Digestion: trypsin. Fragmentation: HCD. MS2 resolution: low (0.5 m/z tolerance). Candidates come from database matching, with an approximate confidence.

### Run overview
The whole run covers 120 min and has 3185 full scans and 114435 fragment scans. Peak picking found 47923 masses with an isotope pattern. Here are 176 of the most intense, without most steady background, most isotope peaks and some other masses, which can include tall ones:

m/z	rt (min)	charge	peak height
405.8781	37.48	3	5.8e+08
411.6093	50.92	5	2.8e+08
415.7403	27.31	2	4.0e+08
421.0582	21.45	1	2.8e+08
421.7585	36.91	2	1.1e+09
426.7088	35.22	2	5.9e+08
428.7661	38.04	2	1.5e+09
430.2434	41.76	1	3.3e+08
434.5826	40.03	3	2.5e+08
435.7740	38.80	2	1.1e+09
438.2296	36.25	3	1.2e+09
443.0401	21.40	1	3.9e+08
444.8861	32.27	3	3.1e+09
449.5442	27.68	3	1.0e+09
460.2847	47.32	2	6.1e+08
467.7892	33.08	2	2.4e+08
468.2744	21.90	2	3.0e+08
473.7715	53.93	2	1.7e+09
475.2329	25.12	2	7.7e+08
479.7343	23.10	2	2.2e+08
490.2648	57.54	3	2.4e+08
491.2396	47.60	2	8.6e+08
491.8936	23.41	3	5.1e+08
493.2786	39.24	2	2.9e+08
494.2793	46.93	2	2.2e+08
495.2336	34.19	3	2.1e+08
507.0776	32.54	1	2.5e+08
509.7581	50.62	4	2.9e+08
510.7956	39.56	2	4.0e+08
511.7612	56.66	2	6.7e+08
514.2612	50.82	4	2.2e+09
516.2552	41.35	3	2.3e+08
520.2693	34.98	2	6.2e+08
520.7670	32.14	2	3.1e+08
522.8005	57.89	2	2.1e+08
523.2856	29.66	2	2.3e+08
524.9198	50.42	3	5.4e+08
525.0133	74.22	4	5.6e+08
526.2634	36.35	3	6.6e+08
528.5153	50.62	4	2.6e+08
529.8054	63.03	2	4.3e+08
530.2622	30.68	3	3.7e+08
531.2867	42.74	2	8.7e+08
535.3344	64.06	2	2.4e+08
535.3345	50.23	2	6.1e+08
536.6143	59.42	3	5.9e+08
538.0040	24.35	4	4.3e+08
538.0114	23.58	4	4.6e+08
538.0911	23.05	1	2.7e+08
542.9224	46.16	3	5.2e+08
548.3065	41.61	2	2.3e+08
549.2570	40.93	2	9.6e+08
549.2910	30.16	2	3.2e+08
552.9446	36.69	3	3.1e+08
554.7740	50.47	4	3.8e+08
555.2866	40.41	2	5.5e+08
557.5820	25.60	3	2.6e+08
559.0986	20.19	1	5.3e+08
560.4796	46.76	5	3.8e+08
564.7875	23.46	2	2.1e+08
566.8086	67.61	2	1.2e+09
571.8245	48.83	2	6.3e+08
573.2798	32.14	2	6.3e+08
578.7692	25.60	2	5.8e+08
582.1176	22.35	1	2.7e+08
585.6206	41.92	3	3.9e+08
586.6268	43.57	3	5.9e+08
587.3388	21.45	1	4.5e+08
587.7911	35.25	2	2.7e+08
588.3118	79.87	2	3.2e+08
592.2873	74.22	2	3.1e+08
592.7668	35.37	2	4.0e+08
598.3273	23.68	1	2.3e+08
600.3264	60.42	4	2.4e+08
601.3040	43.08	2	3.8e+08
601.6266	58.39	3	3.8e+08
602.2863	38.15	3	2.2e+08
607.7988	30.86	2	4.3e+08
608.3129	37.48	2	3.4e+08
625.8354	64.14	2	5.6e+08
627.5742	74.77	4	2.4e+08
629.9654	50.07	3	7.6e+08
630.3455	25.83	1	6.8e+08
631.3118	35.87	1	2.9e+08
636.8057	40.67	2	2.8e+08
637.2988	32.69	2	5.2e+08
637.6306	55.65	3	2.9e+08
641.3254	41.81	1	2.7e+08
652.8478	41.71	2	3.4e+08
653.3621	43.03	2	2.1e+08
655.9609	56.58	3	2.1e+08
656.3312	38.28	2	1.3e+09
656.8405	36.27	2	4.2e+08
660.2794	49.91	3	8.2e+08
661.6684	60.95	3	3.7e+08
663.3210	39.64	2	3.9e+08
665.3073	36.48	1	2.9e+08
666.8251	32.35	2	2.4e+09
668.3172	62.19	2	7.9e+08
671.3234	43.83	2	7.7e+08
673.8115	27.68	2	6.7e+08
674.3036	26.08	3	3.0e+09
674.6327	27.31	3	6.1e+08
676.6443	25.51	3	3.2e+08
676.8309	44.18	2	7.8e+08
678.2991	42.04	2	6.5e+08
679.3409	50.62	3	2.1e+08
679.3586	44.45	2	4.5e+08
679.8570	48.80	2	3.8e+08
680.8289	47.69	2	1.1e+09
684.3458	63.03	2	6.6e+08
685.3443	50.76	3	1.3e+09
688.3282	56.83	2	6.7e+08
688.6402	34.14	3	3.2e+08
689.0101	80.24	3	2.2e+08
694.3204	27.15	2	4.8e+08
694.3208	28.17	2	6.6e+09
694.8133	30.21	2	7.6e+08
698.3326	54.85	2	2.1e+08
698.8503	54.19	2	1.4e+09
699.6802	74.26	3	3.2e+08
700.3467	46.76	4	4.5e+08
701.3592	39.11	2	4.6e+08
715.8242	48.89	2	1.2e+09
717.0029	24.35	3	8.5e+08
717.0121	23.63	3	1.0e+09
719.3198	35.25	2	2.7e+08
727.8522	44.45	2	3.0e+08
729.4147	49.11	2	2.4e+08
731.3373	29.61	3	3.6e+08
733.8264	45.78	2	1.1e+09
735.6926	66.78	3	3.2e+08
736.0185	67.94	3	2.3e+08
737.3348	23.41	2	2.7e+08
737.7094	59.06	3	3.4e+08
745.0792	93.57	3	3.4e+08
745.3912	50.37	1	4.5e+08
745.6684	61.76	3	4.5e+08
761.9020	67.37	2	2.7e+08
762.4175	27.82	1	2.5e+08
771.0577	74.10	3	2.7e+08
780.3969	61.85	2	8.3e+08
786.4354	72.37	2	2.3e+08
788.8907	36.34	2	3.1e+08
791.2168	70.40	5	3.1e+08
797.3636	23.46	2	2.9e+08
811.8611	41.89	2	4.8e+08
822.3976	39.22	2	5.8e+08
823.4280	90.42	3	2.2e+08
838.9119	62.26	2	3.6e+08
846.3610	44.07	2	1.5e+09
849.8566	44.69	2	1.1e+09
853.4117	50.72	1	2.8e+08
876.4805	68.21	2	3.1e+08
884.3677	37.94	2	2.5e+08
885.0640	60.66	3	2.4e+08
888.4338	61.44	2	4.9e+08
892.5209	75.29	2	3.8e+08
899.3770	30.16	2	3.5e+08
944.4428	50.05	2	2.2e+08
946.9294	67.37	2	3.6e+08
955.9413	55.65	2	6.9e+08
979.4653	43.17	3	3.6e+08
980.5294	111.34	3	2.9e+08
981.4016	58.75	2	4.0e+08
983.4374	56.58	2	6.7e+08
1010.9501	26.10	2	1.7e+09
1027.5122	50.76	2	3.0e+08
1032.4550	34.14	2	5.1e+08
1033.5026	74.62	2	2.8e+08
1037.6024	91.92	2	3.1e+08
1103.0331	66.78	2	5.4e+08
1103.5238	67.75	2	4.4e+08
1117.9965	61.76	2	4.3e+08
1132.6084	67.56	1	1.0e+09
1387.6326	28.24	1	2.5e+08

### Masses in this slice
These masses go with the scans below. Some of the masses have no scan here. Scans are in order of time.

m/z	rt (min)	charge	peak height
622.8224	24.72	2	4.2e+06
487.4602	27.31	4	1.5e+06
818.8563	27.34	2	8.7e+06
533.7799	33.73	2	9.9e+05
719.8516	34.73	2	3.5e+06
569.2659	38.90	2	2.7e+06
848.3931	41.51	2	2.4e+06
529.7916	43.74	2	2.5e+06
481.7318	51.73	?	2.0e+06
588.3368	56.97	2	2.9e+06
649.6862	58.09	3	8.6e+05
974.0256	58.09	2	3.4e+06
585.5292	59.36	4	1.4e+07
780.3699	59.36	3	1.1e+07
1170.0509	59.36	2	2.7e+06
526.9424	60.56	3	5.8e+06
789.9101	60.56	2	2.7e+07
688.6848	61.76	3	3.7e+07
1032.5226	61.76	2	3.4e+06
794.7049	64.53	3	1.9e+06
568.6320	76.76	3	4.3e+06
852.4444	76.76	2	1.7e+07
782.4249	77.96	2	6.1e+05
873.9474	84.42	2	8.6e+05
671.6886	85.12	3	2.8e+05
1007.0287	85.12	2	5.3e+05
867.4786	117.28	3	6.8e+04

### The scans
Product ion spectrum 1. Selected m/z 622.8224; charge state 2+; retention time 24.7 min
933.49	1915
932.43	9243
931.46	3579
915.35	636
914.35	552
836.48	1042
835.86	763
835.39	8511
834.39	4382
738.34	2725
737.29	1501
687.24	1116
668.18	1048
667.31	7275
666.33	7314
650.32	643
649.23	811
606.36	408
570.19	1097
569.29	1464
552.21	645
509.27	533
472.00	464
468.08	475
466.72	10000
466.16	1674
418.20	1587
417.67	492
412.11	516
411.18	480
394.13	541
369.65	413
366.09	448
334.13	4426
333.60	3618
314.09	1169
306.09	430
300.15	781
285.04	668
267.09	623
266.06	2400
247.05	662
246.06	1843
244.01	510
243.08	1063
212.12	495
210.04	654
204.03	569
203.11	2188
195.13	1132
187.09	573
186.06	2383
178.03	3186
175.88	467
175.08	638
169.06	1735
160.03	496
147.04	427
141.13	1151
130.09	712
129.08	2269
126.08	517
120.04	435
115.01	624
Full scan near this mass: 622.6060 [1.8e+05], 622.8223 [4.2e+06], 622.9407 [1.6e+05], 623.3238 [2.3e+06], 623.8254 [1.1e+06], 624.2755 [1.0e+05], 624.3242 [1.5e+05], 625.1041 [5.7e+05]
Ions assigned: 175.08 [y1], 246.06 [y2], 569.29 [y5], 666.33 [y6], 334.13 [y6^2], 737.29 [y7], 834.39 [y8], 418.20 [y8^2], 931.46 [y9], 466.72 [y9^2], 129.08 [b2], 186.06 [b3], 314.09 [b4], 411.18 [b5], 552.21 [y5-NH3], 649.23 [y6-NH3], 914.35 [y9-NH3], 169.06 [b3-NH3], 394.13 [b5-NH3]
Call: AGGQPPAPPPEAR (99%)

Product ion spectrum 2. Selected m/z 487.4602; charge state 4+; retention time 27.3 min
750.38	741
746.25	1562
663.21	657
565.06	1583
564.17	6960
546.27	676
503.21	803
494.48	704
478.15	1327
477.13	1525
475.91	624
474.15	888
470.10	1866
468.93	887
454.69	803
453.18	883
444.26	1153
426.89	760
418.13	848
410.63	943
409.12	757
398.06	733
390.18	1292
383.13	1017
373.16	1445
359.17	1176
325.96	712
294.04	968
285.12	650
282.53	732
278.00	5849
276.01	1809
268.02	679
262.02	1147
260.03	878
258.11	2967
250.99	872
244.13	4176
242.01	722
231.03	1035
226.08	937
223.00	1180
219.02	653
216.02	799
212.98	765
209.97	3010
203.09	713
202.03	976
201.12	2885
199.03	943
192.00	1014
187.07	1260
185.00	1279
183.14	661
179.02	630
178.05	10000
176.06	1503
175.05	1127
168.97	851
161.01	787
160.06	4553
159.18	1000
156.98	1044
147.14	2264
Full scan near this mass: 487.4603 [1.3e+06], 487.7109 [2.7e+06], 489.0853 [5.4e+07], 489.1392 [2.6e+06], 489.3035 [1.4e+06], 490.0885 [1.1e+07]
Ions assigned: 147.14 [y1], 276.01 [y2], 390.18 [y3], 477.13 [y4], 564.17 [y5], 663.21 [y6], 750.38 [y7], 231.03 [b2], 359.17 [b3], 474.15 [b8^2], 258.11 [y2-H2O], 373.16 [y3-NH3], 546.27 [y5-H2O], 212.98 [b2-H2O], 565.06 [y5+i]
Call: DDKHFGC[+57.0215]SSYSVSSNEK (99%)

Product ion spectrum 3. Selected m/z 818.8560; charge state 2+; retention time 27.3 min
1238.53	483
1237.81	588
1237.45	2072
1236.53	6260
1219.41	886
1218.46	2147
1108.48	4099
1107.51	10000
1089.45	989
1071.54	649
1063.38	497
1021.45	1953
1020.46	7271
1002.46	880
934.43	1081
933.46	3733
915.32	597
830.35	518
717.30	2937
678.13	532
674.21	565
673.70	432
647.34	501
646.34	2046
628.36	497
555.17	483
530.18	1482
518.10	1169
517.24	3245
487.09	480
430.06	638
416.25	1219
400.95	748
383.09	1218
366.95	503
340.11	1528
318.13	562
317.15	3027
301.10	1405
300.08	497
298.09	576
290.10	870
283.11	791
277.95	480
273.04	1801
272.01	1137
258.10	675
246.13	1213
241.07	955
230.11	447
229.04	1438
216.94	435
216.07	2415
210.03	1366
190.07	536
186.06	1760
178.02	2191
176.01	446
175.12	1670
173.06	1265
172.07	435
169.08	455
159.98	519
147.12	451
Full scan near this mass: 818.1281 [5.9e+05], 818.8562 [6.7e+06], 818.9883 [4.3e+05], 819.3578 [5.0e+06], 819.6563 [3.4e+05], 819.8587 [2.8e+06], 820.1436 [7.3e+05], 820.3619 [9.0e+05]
Ions assigned: 175.12 [y1], 246.13 [y2], 317.15 [y3], 416.25 [y4], 517.24 [y5], 646.34 [y6], 717.30 [y7], 933.46 [y9], 1020.46 [y10], 1107.51 [y11], 1236.53 [y12], 216.07 [b2], 273.04 [b3], 530.18 [b5], 229.04 [y2-NH3], 300.08 [y3-NH3], 628.36 [y6-H2O], 1002.46 [y10-H2O], 1089.45 [y11-H2O], 1218.46 [y12-H2O], 383.09 [b4-H2O], 518.10 [y5+i], 647.34 [y6+i], 934.43 [y9+i], 1021.45 [y10+i], 1108.48 [y11+i], 1219.41 [y12-H2O+i], 1237.45 [y12+i]
Call: [+43.0058]-GDGQESSDTAETVAAR (80%)

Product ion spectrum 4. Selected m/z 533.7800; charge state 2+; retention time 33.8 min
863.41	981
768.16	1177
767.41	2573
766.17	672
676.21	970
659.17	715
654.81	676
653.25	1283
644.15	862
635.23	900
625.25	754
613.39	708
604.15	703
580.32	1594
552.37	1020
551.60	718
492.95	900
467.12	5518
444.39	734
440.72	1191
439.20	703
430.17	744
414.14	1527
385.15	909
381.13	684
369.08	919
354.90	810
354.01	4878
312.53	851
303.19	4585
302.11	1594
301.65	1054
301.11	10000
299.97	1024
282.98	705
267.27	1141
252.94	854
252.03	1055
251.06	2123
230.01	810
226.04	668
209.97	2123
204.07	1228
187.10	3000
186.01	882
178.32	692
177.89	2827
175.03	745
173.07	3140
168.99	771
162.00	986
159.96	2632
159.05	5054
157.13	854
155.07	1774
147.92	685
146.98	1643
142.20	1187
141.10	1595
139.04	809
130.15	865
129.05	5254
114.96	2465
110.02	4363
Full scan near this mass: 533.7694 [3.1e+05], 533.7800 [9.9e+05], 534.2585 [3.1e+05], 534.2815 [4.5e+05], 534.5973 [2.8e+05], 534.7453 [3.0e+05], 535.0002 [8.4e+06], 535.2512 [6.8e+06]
Ions assigned: 146.98 [y1], 204.07 [y2], 301.11 [y3], 414.14 [y4], 767.41 [y7], 440.72 [y8^2], 187.10 [b2], 299.97 [b3], 653.25 [b6], 766.17 [b7], 863.41 [b8], 129.05 [y1-H2O], 186.01 [y2-H2O], 168.99 [b2-H2O], 369.08 [b4-H2O], 635.23 [b6-H2O], 159.05 [a2], 625.25 [a6], 110.02 [Imm-H]
Call: DALSEHLPGK (99%)

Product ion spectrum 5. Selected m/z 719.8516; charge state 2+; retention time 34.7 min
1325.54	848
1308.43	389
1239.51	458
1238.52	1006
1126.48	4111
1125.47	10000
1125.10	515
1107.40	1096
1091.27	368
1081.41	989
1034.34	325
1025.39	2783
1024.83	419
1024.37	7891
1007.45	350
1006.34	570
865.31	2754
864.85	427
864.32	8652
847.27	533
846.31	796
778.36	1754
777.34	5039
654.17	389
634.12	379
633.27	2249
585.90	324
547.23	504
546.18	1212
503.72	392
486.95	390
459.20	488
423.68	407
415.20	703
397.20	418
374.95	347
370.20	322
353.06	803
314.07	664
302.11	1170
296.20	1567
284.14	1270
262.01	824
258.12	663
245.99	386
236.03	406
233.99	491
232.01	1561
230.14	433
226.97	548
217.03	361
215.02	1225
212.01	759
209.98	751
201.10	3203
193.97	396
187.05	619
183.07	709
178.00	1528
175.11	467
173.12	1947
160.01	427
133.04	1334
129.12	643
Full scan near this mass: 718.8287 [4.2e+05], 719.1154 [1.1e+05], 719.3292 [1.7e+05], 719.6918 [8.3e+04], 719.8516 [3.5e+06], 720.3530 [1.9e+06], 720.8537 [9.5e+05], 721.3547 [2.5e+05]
Ions assigned: 175.11 [y1], 232.01 [y2], 459.20 [y4], 546.18 [y5], 633.27 [y6], 777.34 [y8], 864.32 [y9], 1024.37 [y10], 1125.47 [y11], 1238.52 [y12], 1325.54 [y13], 201.10 [b2], 314.07 [b3], 415.20 [b4], 215.02 [y2-NH3], 846.31 [y9-H2O], 423.68 [y9-H2O^2], 1006.34 [y10-H2O], 1107.40 [y11-H2O], 1308.43 [y13-NH3], 183.07 [b2-H2O], 296.20 [b3-H2O], 397.20 [b4-H2O], 173.12 [a2], 634.12 [y6+i], 778.36 [y8+i], 1126.48 [y11+i], 1239.51 [y12+i]
Call: ISITC[+57.0215]SGSSSNIGR (99%)

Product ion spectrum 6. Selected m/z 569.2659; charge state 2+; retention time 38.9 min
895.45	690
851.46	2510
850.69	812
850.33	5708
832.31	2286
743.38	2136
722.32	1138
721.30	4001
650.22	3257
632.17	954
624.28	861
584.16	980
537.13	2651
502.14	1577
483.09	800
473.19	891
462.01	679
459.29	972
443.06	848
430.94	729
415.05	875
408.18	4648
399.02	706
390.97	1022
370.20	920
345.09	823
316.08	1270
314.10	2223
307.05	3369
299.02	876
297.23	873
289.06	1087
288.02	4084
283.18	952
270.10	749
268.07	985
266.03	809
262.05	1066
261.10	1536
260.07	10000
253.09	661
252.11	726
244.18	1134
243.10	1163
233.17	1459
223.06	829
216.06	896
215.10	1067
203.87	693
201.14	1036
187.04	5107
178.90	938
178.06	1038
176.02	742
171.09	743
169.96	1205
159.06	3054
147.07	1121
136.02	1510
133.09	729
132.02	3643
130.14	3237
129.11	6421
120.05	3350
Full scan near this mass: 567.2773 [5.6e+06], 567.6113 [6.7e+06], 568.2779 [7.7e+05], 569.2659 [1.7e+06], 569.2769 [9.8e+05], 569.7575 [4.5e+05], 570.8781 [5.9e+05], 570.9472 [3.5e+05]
Ions assigned: 147.07 [y1], 307.05 [y2], 408.18 [y3], 537.13 [y4], 650.22 [y5], 721.30 [y6], 850.33 [y7], 288.02 [b2], 129.11 [y1-H2O], 832.31 [y7-H2O], 270.10 [b2-H2O], 399.02 [b3-H2O], 260.07 [a2], 159.06 [Imm-W], 722.32 [y6+i]
Call: TWEALETC[+57.0215]K (99%)

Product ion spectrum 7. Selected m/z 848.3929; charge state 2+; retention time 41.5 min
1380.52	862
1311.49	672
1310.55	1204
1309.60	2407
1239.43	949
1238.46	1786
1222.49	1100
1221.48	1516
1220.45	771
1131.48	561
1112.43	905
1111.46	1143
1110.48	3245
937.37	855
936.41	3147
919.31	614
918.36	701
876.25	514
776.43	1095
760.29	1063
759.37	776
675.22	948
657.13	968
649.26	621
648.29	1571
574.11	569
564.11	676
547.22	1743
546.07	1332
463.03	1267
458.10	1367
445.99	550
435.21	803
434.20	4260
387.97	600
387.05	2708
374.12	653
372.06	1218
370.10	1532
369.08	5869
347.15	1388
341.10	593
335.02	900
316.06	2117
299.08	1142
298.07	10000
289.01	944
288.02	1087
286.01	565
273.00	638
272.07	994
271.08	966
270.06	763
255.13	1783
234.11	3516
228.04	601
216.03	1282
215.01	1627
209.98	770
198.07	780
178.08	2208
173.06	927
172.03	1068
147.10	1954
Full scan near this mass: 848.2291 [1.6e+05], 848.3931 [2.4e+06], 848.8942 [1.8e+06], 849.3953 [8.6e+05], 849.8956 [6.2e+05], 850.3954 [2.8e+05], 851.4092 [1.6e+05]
Ions assigned: 147.10 [y1], 374.12 [y3], 675.22 [y6], 1110.48 [y9], 1238.46 [y10], 1309.60 [y11], 1380.52 [y12], 215.01 [b2], 316.06 [b3], 387.05 [b4], 458.10 [b5], 1220.45 [y10-H2O], 1221.48 [y10-NH3], 198.07 [b2-NH3], 298.07 [b3-H2O], 369.08 [b4-H2O], 876.25 [b8-NH3], 288.02 [a3], 387.97 [b4+i], 1111.46 [y9+i], 1222.49 [y10-NH3+i], 1239.43 [y10+i], 1310.55 [y11+i]
Call: [+43.0058]-GNTAAQM[+15.9949]C[+57.0215]QTLSLNK (85%)

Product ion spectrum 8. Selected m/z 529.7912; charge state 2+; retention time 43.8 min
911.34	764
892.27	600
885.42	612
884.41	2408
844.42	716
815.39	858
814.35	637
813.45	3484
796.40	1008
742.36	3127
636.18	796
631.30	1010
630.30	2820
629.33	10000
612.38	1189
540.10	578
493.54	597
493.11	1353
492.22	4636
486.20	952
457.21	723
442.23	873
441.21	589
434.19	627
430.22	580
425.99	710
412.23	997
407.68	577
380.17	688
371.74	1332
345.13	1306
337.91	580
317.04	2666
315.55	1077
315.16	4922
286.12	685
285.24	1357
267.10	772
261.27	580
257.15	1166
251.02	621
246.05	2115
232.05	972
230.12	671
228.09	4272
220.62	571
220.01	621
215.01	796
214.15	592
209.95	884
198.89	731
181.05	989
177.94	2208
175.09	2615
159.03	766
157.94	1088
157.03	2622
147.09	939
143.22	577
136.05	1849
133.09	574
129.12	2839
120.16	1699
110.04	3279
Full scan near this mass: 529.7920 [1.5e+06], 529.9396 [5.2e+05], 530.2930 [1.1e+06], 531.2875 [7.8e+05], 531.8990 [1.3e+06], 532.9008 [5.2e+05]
Ions assigned: 232.05 [y2], 345.13 [y3], 492.22 [y4], 629.33 [y5], 315.16 [y5^2], 742.36 [y6], 371.74 [y6^2], 813.45 [y7], 486.20 [y9^2], 246.05 [b3], 317.04 [b4], 430.22 [b5], 214.15 [y2-H2O], 215.01 [y2-NH3], 796.40 [y7-NH3], 228.09 [b3-H2O], 412.23 [b5-H2O], 147.09 [a2], 157.03 [b2-H2O or y1-H2O], 175.09 [y1 or b2], 884.41 [y8 or b9], 110.04 [Imm-H], 120.16 [Imm-F], 493.11 [y4+i], 630.30 [y5+i], 814.35 [y7+i]
Call: SSAALHFLGR (99%)

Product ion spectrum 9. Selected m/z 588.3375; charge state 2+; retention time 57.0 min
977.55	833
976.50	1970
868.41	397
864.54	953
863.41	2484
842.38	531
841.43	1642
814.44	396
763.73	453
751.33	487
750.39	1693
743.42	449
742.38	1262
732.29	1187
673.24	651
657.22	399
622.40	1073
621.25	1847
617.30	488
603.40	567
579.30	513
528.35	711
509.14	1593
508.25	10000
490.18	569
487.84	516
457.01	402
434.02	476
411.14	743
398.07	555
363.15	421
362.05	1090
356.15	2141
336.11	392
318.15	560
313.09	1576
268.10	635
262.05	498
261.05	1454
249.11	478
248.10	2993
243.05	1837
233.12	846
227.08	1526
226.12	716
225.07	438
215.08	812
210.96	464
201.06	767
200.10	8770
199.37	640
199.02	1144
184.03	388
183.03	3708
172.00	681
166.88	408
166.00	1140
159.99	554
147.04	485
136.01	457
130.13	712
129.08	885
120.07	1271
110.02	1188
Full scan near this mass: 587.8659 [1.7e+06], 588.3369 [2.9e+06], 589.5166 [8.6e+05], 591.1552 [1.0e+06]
Ions assigned: 147.04 [y1], 248.10 [y2], 411.14 [y3], 508.25 [y4], 621.25 [y5], 750.39 [y6], 863.41 [y7], 976.50 [y8], 200.10 [b2], 313.09 [b3], 129.08 [y1-H2O], 490.18 [y4-H2O], 732.29 [y6-H2O], 183.03 [b2-NH3], 172.00 [a2], 579.30 [p-H2O^2], 136.01 [Imm-Y], 509.14 [y4+i], 751.33 [y6+i], 864.54 [y7+i], 977.55 [y8+i]
Call: AQILELPYTK (99%)

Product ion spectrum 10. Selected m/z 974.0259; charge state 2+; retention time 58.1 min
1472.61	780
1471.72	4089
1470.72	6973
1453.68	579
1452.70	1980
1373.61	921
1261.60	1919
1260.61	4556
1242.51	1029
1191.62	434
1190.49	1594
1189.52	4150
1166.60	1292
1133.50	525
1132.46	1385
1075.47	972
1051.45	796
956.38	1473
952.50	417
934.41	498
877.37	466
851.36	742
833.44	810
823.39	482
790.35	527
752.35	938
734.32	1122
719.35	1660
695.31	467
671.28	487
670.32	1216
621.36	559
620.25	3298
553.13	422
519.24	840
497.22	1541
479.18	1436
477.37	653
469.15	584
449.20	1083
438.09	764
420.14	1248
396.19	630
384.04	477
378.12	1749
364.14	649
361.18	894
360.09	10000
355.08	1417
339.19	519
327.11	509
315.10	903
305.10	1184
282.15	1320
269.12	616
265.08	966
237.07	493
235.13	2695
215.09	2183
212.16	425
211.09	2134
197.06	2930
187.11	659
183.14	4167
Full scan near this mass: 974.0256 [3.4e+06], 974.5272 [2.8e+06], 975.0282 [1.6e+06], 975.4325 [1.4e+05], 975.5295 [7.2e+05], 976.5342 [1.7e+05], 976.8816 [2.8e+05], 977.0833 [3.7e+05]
Ions assigned: 305.10 [y3], 420.14 [y4], 519.24 [y5], 620.25 [y6], 719.35 [y7], 790.35 [y8], 877.37 [y9], 1075.47 [y11], 1132.46 [y12], 1189.52 [y13], 1260.61 [y14], 1373.61 [y15], 1470.72 [y16], 215.09 [b2], 378.12 [b3], 477.37 [b4], 1242.51 [y14-H2O], 1452.70 [y16-H2O], 197.06 [b2-H2O], 360.09 [b3-H2O], 670.32 [b6-NH3], 187.11 [a2], 449.20 [a4], 361.18 [b3-H2O+i], 621.36 [y6+i], 671.28 [b6-NH3+i], 1133.50 [y12+i], 1190.49 [y13+i], 1261.60 [y14+i], 1471.72 [y16+i]
Call: ITYVPIAGGTPSAVTVDGTK (99%)

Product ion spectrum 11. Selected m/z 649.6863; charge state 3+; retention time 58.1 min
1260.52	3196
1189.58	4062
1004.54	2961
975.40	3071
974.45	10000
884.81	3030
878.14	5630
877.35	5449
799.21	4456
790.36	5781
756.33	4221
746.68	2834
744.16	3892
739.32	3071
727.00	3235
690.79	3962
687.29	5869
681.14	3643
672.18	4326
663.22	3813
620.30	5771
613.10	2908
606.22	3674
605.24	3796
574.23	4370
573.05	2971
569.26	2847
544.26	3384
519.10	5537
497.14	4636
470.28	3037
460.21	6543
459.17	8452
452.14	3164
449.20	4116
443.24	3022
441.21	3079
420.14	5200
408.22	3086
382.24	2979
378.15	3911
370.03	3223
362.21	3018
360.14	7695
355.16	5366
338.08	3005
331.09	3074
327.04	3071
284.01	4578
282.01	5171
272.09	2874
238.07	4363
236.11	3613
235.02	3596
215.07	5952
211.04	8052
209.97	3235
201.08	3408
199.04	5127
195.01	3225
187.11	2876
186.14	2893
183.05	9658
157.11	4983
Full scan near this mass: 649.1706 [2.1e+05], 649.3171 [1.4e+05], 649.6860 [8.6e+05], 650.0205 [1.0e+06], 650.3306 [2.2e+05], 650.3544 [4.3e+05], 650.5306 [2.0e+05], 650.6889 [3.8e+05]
Same neutral mass as scan 10, in a different charge state and at about the same time. Recurring here: that scan's b3, y4, y5, y6, y8, y9, y13 and y14.
Ions assigned: 420.14 [y4], 519.10 [y5], 620.30 [y6], 790.36 [y8], 877.35 [y9], 974.45 [y10], 1189.58 [y13], 1260.52 [y14], 215.07 [b2], 378.15 [b3], 574.23 [b5], 459.17 [b4-H2O], 360.14 [b3-H2O or y7^2], 687.29 [y15^2 or b6], 975.40 [y10+i]
Call: ITYVPIAGGTPSAVTVDGTK (99%)

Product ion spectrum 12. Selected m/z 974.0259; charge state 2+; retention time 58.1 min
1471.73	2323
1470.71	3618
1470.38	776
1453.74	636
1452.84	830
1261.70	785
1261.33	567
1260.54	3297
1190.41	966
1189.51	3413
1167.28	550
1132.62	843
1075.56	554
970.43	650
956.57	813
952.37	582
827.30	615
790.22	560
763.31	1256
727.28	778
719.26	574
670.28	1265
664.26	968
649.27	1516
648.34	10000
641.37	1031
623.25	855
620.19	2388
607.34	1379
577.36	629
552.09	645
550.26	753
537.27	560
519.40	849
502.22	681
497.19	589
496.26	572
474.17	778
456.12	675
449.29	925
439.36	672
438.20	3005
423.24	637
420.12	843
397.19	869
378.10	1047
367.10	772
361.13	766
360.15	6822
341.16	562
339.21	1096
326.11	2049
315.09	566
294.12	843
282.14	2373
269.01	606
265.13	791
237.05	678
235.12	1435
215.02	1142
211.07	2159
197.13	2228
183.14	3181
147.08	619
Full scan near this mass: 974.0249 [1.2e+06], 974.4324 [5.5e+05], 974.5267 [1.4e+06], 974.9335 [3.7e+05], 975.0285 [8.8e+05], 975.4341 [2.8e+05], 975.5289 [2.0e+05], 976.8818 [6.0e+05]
Same precursor as scan 10 and at about the same time. Recurring here: that scan's y6, y7, y8, y11, y12, y13, y14 and y16.
Ions assigned: 147.08 [y1], 420.12 [y4], 620.19 [y6], 719.26 [y7], 790.22 [y8], 1075.56 [y11], 1132.62 [y12], 1189.51 [y13], 1260.54 [y14], 1470.71 [y16], 215.02 [b2], 378.10 [b3], 502.22 [y5-NH3], 197.13 [b2-H2O], 360.15 [b3-H2O], 670.28 [b6-NH3], 449.29 [a4], 1190.41 [y13+i], 1471.73 [y16+i]
Call: ITYVPIAGGTPSAVTVDGTK (99%)

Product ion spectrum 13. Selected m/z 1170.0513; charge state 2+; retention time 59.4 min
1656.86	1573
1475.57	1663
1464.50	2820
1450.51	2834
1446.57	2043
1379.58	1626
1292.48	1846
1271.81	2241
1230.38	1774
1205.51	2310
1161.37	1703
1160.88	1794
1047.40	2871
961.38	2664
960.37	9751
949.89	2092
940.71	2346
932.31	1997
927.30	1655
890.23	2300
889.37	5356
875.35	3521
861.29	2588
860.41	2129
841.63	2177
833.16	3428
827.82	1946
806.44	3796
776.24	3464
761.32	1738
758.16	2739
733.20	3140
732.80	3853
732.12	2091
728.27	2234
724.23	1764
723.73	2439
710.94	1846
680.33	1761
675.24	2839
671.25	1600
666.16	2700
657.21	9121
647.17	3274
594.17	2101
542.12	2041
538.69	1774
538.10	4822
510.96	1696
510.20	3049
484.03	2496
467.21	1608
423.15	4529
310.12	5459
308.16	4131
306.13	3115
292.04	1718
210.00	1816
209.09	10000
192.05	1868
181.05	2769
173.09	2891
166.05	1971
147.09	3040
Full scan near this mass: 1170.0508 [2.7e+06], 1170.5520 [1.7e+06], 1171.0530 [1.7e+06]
Ions assigned: 147.09 [y1], 310.12 [y2], 510.20 [y4], 728.27 [y6], 875.35 [y7], 1205.51 [y10], 1292.48 [y11], 1379.58 [y12], 1450.51 [y13], 833.16 [y15^2], 209.09 [b2], 308.16 [b3], 538.10 [b5], 675.24 [b6], 776.24 [b7], 889.37 [b8], 960.37 [b9], 1047.40 [b10], 1464.50 [b14], 732.80 [b14^2], 806.44 [b15^2], 292.04 [y2-H2O], 594.17 [y10-H2O^2], 758.16 [b7-H2O], 1230.38 [b12-H2O], 1446.57 [b14-H2O], 181.05 [a2], 861.29 [a8], 932.31 [a9], 423.15 [y3 or b4], 647.17 [a6 or y11^2], 657.21 [y5 or b6-H2O], 949.89 [y17-H2O^2 or b18-H2O^2], 1160.88 [p-H2O^2], 890.23 [b8+i], 961.38 [b9+i]
Call: AHVDDHTLASSNTDFAFSLYK (99%)

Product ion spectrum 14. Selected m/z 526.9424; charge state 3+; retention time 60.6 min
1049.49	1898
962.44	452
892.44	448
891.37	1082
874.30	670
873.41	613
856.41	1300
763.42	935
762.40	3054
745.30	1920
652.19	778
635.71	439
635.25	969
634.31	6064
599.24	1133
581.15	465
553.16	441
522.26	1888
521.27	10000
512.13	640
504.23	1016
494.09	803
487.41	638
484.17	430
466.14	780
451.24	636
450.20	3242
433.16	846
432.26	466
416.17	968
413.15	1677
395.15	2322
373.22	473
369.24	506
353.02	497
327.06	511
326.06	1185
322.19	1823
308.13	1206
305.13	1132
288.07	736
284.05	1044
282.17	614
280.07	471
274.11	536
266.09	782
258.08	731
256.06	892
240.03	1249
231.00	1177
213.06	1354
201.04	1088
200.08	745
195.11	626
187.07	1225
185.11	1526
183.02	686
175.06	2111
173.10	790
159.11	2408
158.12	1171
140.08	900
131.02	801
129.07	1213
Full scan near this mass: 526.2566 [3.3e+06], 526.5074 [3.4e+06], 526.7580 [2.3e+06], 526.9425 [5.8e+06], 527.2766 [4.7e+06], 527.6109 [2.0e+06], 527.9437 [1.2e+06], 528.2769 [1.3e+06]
Ions assigned: 175.06 [y1], 322.19 [y2], 450.20 [y3], 521.27 [y4], 634.31 [y5], 762.40 [y6], 891.37 [y7], 962.44 [y8], 1049.49 [y9], 231.00 [b2], 158.12 [y1-NH3], 305.13 [y2-NH3], 432.26 [y3-H2O], 433.16 [y3-NH3], 504.23 [y4-NH3], 745.30 [y6-NH3], 873.41 [y7-H2O], 213.06 [b2-H2O], 326.06 [b3-H2O], 413.15 [b4-H2O], 512.13 [b5-H2O], 599.24 [b6-H2O], 451.24 [y3+i], 522.26 [y4+i], 635.25 [y5+i], 763.42 [y6+i], 892.44 [y7+i]
Call: ETISVSAEQLAQFR (99%)

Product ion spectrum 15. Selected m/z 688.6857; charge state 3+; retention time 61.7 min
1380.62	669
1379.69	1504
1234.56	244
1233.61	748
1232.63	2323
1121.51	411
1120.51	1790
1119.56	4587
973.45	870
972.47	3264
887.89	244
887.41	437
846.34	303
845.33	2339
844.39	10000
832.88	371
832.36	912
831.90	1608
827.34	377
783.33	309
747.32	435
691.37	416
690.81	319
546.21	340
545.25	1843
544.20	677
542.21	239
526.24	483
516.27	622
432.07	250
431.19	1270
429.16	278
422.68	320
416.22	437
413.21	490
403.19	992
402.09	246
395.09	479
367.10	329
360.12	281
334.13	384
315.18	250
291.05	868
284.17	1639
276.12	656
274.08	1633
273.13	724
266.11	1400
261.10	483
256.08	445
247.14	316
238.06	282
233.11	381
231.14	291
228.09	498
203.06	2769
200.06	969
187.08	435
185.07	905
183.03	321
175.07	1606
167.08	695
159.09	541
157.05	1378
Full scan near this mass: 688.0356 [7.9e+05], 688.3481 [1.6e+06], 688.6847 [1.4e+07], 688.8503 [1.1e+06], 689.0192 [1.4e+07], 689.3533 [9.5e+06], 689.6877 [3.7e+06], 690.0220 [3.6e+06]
Ions assigned: 175.07 [y1], 416.22 [y3], 545.25 [y4], 273.13 [y4^2], 747.32 [y6], 844.39 [y7], 422.68 [y7^2], 972.47 [y8], 1119.56 [y9], 1232.63 [y10], 1379.69 [y11], 783.33 [y13^2], 831.90 [y14^2], 203.06 [b2], 274.08 [b3], 402.09 [b4], 832.36 [b8], 157.05 [y1-H2O], 827.34 [y7-NH3], 185.07 [b2-H2O], 256.08 [b3-H2O], 546.21 [y4+i], 845.33 [y7+i], 973.45 [y8+i], 1120.51 [y9+i], 1233.61 [y10+i], 1380.62 [y11+i]
Call: SDAQPSVFLFKPSDEQLR (99%)

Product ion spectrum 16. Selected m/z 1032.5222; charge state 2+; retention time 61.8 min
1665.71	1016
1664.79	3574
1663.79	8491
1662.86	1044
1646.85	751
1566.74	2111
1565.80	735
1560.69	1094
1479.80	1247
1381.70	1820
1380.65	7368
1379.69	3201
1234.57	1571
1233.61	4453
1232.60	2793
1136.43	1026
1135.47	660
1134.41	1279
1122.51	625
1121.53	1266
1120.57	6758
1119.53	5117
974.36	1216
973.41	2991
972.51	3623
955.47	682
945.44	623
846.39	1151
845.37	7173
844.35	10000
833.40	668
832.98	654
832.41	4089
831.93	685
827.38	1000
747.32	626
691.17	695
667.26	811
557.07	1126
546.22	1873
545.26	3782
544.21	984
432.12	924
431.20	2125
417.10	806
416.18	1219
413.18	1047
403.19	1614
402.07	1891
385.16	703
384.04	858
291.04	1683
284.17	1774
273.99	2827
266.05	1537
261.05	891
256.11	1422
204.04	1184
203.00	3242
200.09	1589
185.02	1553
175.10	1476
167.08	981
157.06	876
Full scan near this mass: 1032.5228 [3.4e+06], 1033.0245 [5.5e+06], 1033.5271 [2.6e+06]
Same neutral mass as scan 15, in a different charge state and at about the same time. Shared peaks include scan 15's y4, y6, y7, y8, y9, y10, y11 and y14^2.
Ions assigned: 175.10 [y1], 416.18 [y3], 545.26 [y4], 747.32 [y6], 844.35 [y7], 972.51 [y8], 1119.53 [y9], 1232.60 [y10], 1379.69 [y11], 1565.80 [y13], 1662.86 [y14], 831.93 [y14^2], 203.00 [b2], 273.99 [b3], 402.07 [b4], 832.41 [b8], 945.44 [b9], 157.06 [y1-H2O], 827.38 [y7-NH3], 955.47 [y8-NH3], 185.02 [b2-H2O], 256.11 [b3-H2O], 384.04 [b4-H2O], 667.26 [b7-H2O]
Call: SDAQPSVFLFKPSDEQLR (99%)

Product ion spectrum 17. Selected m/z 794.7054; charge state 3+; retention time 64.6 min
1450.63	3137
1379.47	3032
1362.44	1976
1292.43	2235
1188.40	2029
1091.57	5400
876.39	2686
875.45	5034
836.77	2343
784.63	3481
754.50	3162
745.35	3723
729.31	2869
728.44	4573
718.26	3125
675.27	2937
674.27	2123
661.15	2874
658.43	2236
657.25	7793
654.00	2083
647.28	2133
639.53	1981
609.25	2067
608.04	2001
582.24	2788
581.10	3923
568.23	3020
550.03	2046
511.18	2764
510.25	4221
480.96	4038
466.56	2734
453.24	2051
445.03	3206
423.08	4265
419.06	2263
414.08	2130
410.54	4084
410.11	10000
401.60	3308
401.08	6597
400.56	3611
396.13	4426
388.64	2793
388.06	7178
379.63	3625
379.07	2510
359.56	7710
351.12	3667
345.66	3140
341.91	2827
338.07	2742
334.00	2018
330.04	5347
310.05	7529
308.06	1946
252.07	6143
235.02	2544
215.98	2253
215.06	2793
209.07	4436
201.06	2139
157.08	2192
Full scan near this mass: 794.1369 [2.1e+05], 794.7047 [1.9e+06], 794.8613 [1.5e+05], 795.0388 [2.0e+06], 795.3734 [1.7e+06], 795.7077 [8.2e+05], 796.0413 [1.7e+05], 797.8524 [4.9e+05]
Compared with scan 13, this peptide measures about 43.01 Da heavier. The peaks in common include scan 13's y2, y4, y6, y7, y11, y12 and y13. Moved by the same mass, divided by the ion's charge: scan 13's b2 to 252.07, b3 to 351.12, b5 to 581.10, b6 to 718.26, b14^2 to 754.50.
Ions assigned: 310.05 [y2], 423.08 [y3], 510.25 [y4], 657.25 [y5], 728.44 [y6], 875.45 [y7], 1091.57 [y9], 1292.43 [y11], 647.28 [y11^2], 1379.47 [y12], 1450.63 [y13], 252.07 [b2], 351.12 [b3], 581.10 [b5], 718.26 [b6], 359.56 [b6^2], 410.11 [b7^2], 466.56 [b8^2], 754.50 [b14^2], 654.00 [b18^3], 658.43 [y5+i], 876.39 [y7+i]
Call: [+43.0058]-AHVDDHTLASSNTDFAFSLYK (80%)

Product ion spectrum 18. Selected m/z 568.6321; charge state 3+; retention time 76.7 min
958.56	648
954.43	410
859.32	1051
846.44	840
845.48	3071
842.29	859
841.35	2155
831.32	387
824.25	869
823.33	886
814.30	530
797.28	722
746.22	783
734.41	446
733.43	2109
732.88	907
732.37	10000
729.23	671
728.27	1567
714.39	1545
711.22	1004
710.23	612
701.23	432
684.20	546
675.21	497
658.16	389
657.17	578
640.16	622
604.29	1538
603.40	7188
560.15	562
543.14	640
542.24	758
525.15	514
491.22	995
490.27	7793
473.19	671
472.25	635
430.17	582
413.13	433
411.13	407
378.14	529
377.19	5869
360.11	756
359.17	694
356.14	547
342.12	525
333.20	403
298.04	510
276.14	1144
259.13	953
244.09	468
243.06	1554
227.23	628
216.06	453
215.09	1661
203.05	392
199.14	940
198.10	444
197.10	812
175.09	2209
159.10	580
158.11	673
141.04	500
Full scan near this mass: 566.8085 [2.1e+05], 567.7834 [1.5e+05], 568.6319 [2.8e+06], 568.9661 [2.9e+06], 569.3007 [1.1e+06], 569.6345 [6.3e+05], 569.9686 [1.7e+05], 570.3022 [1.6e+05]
Ions assigned: 175.09 [y1], 276.14 [y2], 377.19 [y3], 490.27 [y4], 603.40 [y5], 732.37 [y6], 845.48 [y7], 958.56 [y8], 560.15 [b6], 675.21 [b7], 746.22 [b8], 859.32 [b9], 430.17 [b9^2], 158.11 [y1-NH3], 259.13 [y2-NH3], 359.17 [y3-H2O], 472.25 [y4-H2O], 714.39 [y6-H2O], 141.04 [b2-H2O], 413.13 [b5-H2O], 728.27 [b8-H2O], 841.35 [b9-H2O], 954.43 [b10-H2O], 378.14 [y3+i], 491.22 [y4+i], 604.29 [y5+i], 842.29 [b9-H2O+i], 846.44 [y7+i]
Call: GTGTNEDALIEILTTR (99%)

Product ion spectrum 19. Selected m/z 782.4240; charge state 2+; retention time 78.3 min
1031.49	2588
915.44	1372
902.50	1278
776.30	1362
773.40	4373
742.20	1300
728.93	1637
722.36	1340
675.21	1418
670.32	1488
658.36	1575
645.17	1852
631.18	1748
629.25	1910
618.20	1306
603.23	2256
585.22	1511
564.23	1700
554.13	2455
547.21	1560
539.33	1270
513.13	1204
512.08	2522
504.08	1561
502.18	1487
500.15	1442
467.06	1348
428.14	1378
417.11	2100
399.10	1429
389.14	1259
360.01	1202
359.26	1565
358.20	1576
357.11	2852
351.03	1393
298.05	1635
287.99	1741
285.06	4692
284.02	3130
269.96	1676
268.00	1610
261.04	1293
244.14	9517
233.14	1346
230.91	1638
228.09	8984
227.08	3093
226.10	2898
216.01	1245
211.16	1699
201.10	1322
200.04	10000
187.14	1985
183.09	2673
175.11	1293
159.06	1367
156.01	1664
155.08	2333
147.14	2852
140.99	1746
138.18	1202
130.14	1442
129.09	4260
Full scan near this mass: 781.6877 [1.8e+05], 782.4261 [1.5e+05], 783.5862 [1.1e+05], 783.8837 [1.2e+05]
Ions assigned: 147.14 [y1], 244.14 [y2], 357.11 [y3], 603.23 [y5], 902.50 [y8], 1031.49 [y9], 228.09 [b2], 285.06 [b3], 129.09 [y1-H2O], 226.10 [y2-H2O], 227.08 [y2-NH3], 268.00 [b3-NH3], 645.17 [b6-NH3], 200.04 [a2]
Call: NLGFTEEGIVFLPK (99%)

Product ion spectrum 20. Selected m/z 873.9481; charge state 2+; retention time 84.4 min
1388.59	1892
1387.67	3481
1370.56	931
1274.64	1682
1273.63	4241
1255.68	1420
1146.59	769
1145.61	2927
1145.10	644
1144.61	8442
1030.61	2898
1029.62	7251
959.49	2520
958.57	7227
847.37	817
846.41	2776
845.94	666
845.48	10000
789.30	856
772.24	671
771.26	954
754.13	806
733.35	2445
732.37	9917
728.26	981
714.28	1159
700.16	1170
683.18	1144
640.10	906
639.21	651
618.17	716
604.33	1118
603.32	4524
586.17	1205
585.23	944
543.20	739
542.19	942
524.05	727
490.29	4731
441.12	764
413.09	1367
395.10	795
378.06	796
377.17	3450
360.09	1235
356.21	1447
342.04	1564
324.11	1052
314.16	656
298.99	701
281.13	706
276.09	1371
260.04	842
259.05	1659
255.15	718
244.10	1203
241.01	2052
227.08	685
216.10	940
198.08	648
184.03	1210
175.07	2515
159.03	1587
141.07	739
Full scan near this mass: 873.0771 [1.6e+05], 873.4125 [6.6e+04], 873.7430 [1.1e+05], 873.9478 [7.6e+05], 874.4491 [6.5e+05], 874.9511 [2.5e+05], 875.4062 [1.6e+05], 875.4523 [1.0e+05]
Ions assigned: none made
Call: none found

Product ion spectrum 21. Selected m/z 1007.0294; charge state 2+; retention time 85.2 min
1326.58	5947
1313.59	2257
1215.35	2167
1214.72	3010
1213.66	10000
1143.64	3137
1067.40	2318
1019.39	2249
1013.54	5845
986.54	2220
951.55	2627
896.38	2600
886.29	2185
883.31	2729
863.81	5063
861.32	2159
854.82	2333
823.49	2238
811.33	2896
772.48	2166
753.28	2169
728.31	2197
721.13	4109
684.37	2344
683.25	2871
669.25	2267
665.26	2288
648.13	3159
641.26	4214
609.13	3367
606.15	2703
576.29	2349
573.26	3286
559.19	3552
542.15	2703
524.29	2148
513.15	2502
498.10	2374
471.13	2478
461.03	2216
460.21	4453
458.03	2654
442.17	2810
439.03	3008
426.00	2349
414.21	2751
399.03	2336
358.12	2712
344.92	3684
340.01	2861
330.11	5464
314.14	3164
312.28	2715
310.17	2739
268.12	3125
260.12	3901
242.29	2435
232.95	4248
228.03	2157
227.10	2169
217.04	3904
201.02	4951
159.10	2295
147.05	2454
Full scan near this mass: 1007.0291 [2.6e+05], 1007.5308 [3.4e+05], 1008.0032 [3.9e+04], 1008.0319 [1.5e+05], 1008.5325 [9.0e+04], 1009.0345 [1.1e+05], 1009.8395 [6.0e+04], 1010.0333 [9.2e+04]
Ions assigned: 147.05 [y1], 260.12 [y2], 460.21 [y4], 573.26 [y5], 772.48 [y7], 1013.54 [y9], 1213.66 [y11], 1326.58 [y12], 728.31 [y13^2], 217.04 [b2], 330.11 [b3], 559.19 [b5], 442.17 [y4-H2O], 542.15 [b5-NH3], 669.25 [b6-H2O], 1214.72 [y11+i]
Call: TDLNDQIAELQAQIAELK (99%)

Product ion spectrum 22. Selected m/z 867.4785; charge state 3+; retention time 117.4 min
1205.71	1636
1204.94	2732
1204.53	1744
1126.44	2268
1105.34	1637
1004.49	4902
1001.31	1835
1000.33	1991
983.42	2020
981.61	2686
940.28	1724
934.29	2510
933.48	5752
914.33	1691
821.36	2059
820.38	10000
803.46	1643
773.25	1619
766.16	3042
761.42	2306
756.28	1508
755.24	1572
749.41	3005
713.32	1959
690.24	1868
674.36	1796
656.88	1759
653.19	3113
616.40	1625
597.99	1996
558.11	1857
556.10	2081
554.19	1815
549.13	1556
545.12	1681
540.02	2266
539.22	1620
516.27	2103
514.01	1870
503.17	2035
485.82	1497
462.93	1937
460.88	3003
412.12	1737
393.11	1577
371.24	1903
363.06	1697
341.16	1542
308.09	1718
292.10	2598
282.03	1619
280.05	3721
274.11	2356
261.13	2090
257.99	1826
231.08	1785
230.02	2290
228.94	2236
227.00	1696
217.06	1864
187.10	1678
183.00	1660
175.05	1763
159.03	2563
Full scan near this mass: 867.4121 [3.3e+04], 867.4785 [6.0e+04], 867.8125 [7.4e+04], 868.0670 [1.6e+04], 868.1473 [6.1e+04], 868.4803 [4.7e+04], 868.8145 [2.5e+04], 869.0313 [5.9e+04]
Ions assigned: 175.05 [y1], 503.17 [y5], 616.40 [y6], 820.38 [y8], 933.48 [y9], 1004.49 [y10], 554.19 [b5], 653.19 [b6], 766.16 [b7], 1000.33 [b9], 308.09 [b3-H2O], 983.42 [b9-NH3], 412.12 [a4], 1204.53 [y12 or b24-H2O^2], 821.36 [y8+i], 934.29 [y9+i]
Call: NPNNNVIFSPLSVSIALGFLSLGAR (90%)

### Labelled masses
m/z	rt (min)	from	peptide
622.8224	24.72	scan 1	AGGQPPAPPPEAR
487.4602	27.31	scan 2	DDKHFGC[+57.0215]SSYSVSSNEK
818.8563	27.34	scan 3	[+43.0058]-GDGQESSDTAETVAAR (uncertain)
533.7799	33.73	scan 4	DALSEHLPGK
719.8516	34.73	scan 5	ISITC[+57.0215]SGSSSNIGR
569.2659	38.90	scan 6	TWEALETC[+57.0215]K
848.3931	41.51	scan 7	[+43.0058]-GNTAAQM[+15.9949]C[+57.0215]QTLSLNK
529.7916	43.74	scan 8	SSAALHFLGR
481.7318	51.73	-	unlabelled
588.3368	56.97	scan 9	AQILELPYTK
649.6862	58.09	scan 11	ITYVPIAGGTPSAVTVDGTK
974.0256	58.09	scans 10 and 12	ITYVPIAGGTPSAVTVDGTK
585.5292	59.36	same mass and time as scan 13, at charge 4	AHVDDHTLASSNTDFAFSLYK
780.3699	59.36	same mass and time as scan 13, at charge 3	AHVDDHTLASSNTDFAFSLYK
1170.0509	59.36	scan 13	AHVDDHTLASSNTDFAFSLYK
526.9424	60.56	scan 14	ETISVSAEQLAQFR
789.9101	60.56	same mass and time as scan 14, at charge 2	ETISVSAEQLAQFR
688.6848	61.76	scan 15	SDAQPSVFLFKPSDEQLR
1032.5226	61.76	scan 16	SDAQPSVFLFKPSDEQLR
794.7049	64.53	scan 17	[+43.0058]-AHVDDHTLASSNTDFAFSLYK (uncertain)
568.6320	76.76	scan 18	GTGTNEDALIEILTTR
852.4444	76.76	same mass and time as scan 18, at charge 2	GTGTNEDALIEILTTR
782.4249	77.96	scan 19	NLGFTEEGIVFLPK
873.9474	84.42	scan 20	unlabelled
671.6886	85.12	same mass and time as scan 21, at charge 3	TDLNDQIAELQAQIAELK
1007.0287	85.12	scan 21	TDLNDQIAELQAQIAELK
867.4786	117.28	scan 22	NPNNNVIFSPLSVSIALGFLSLGAR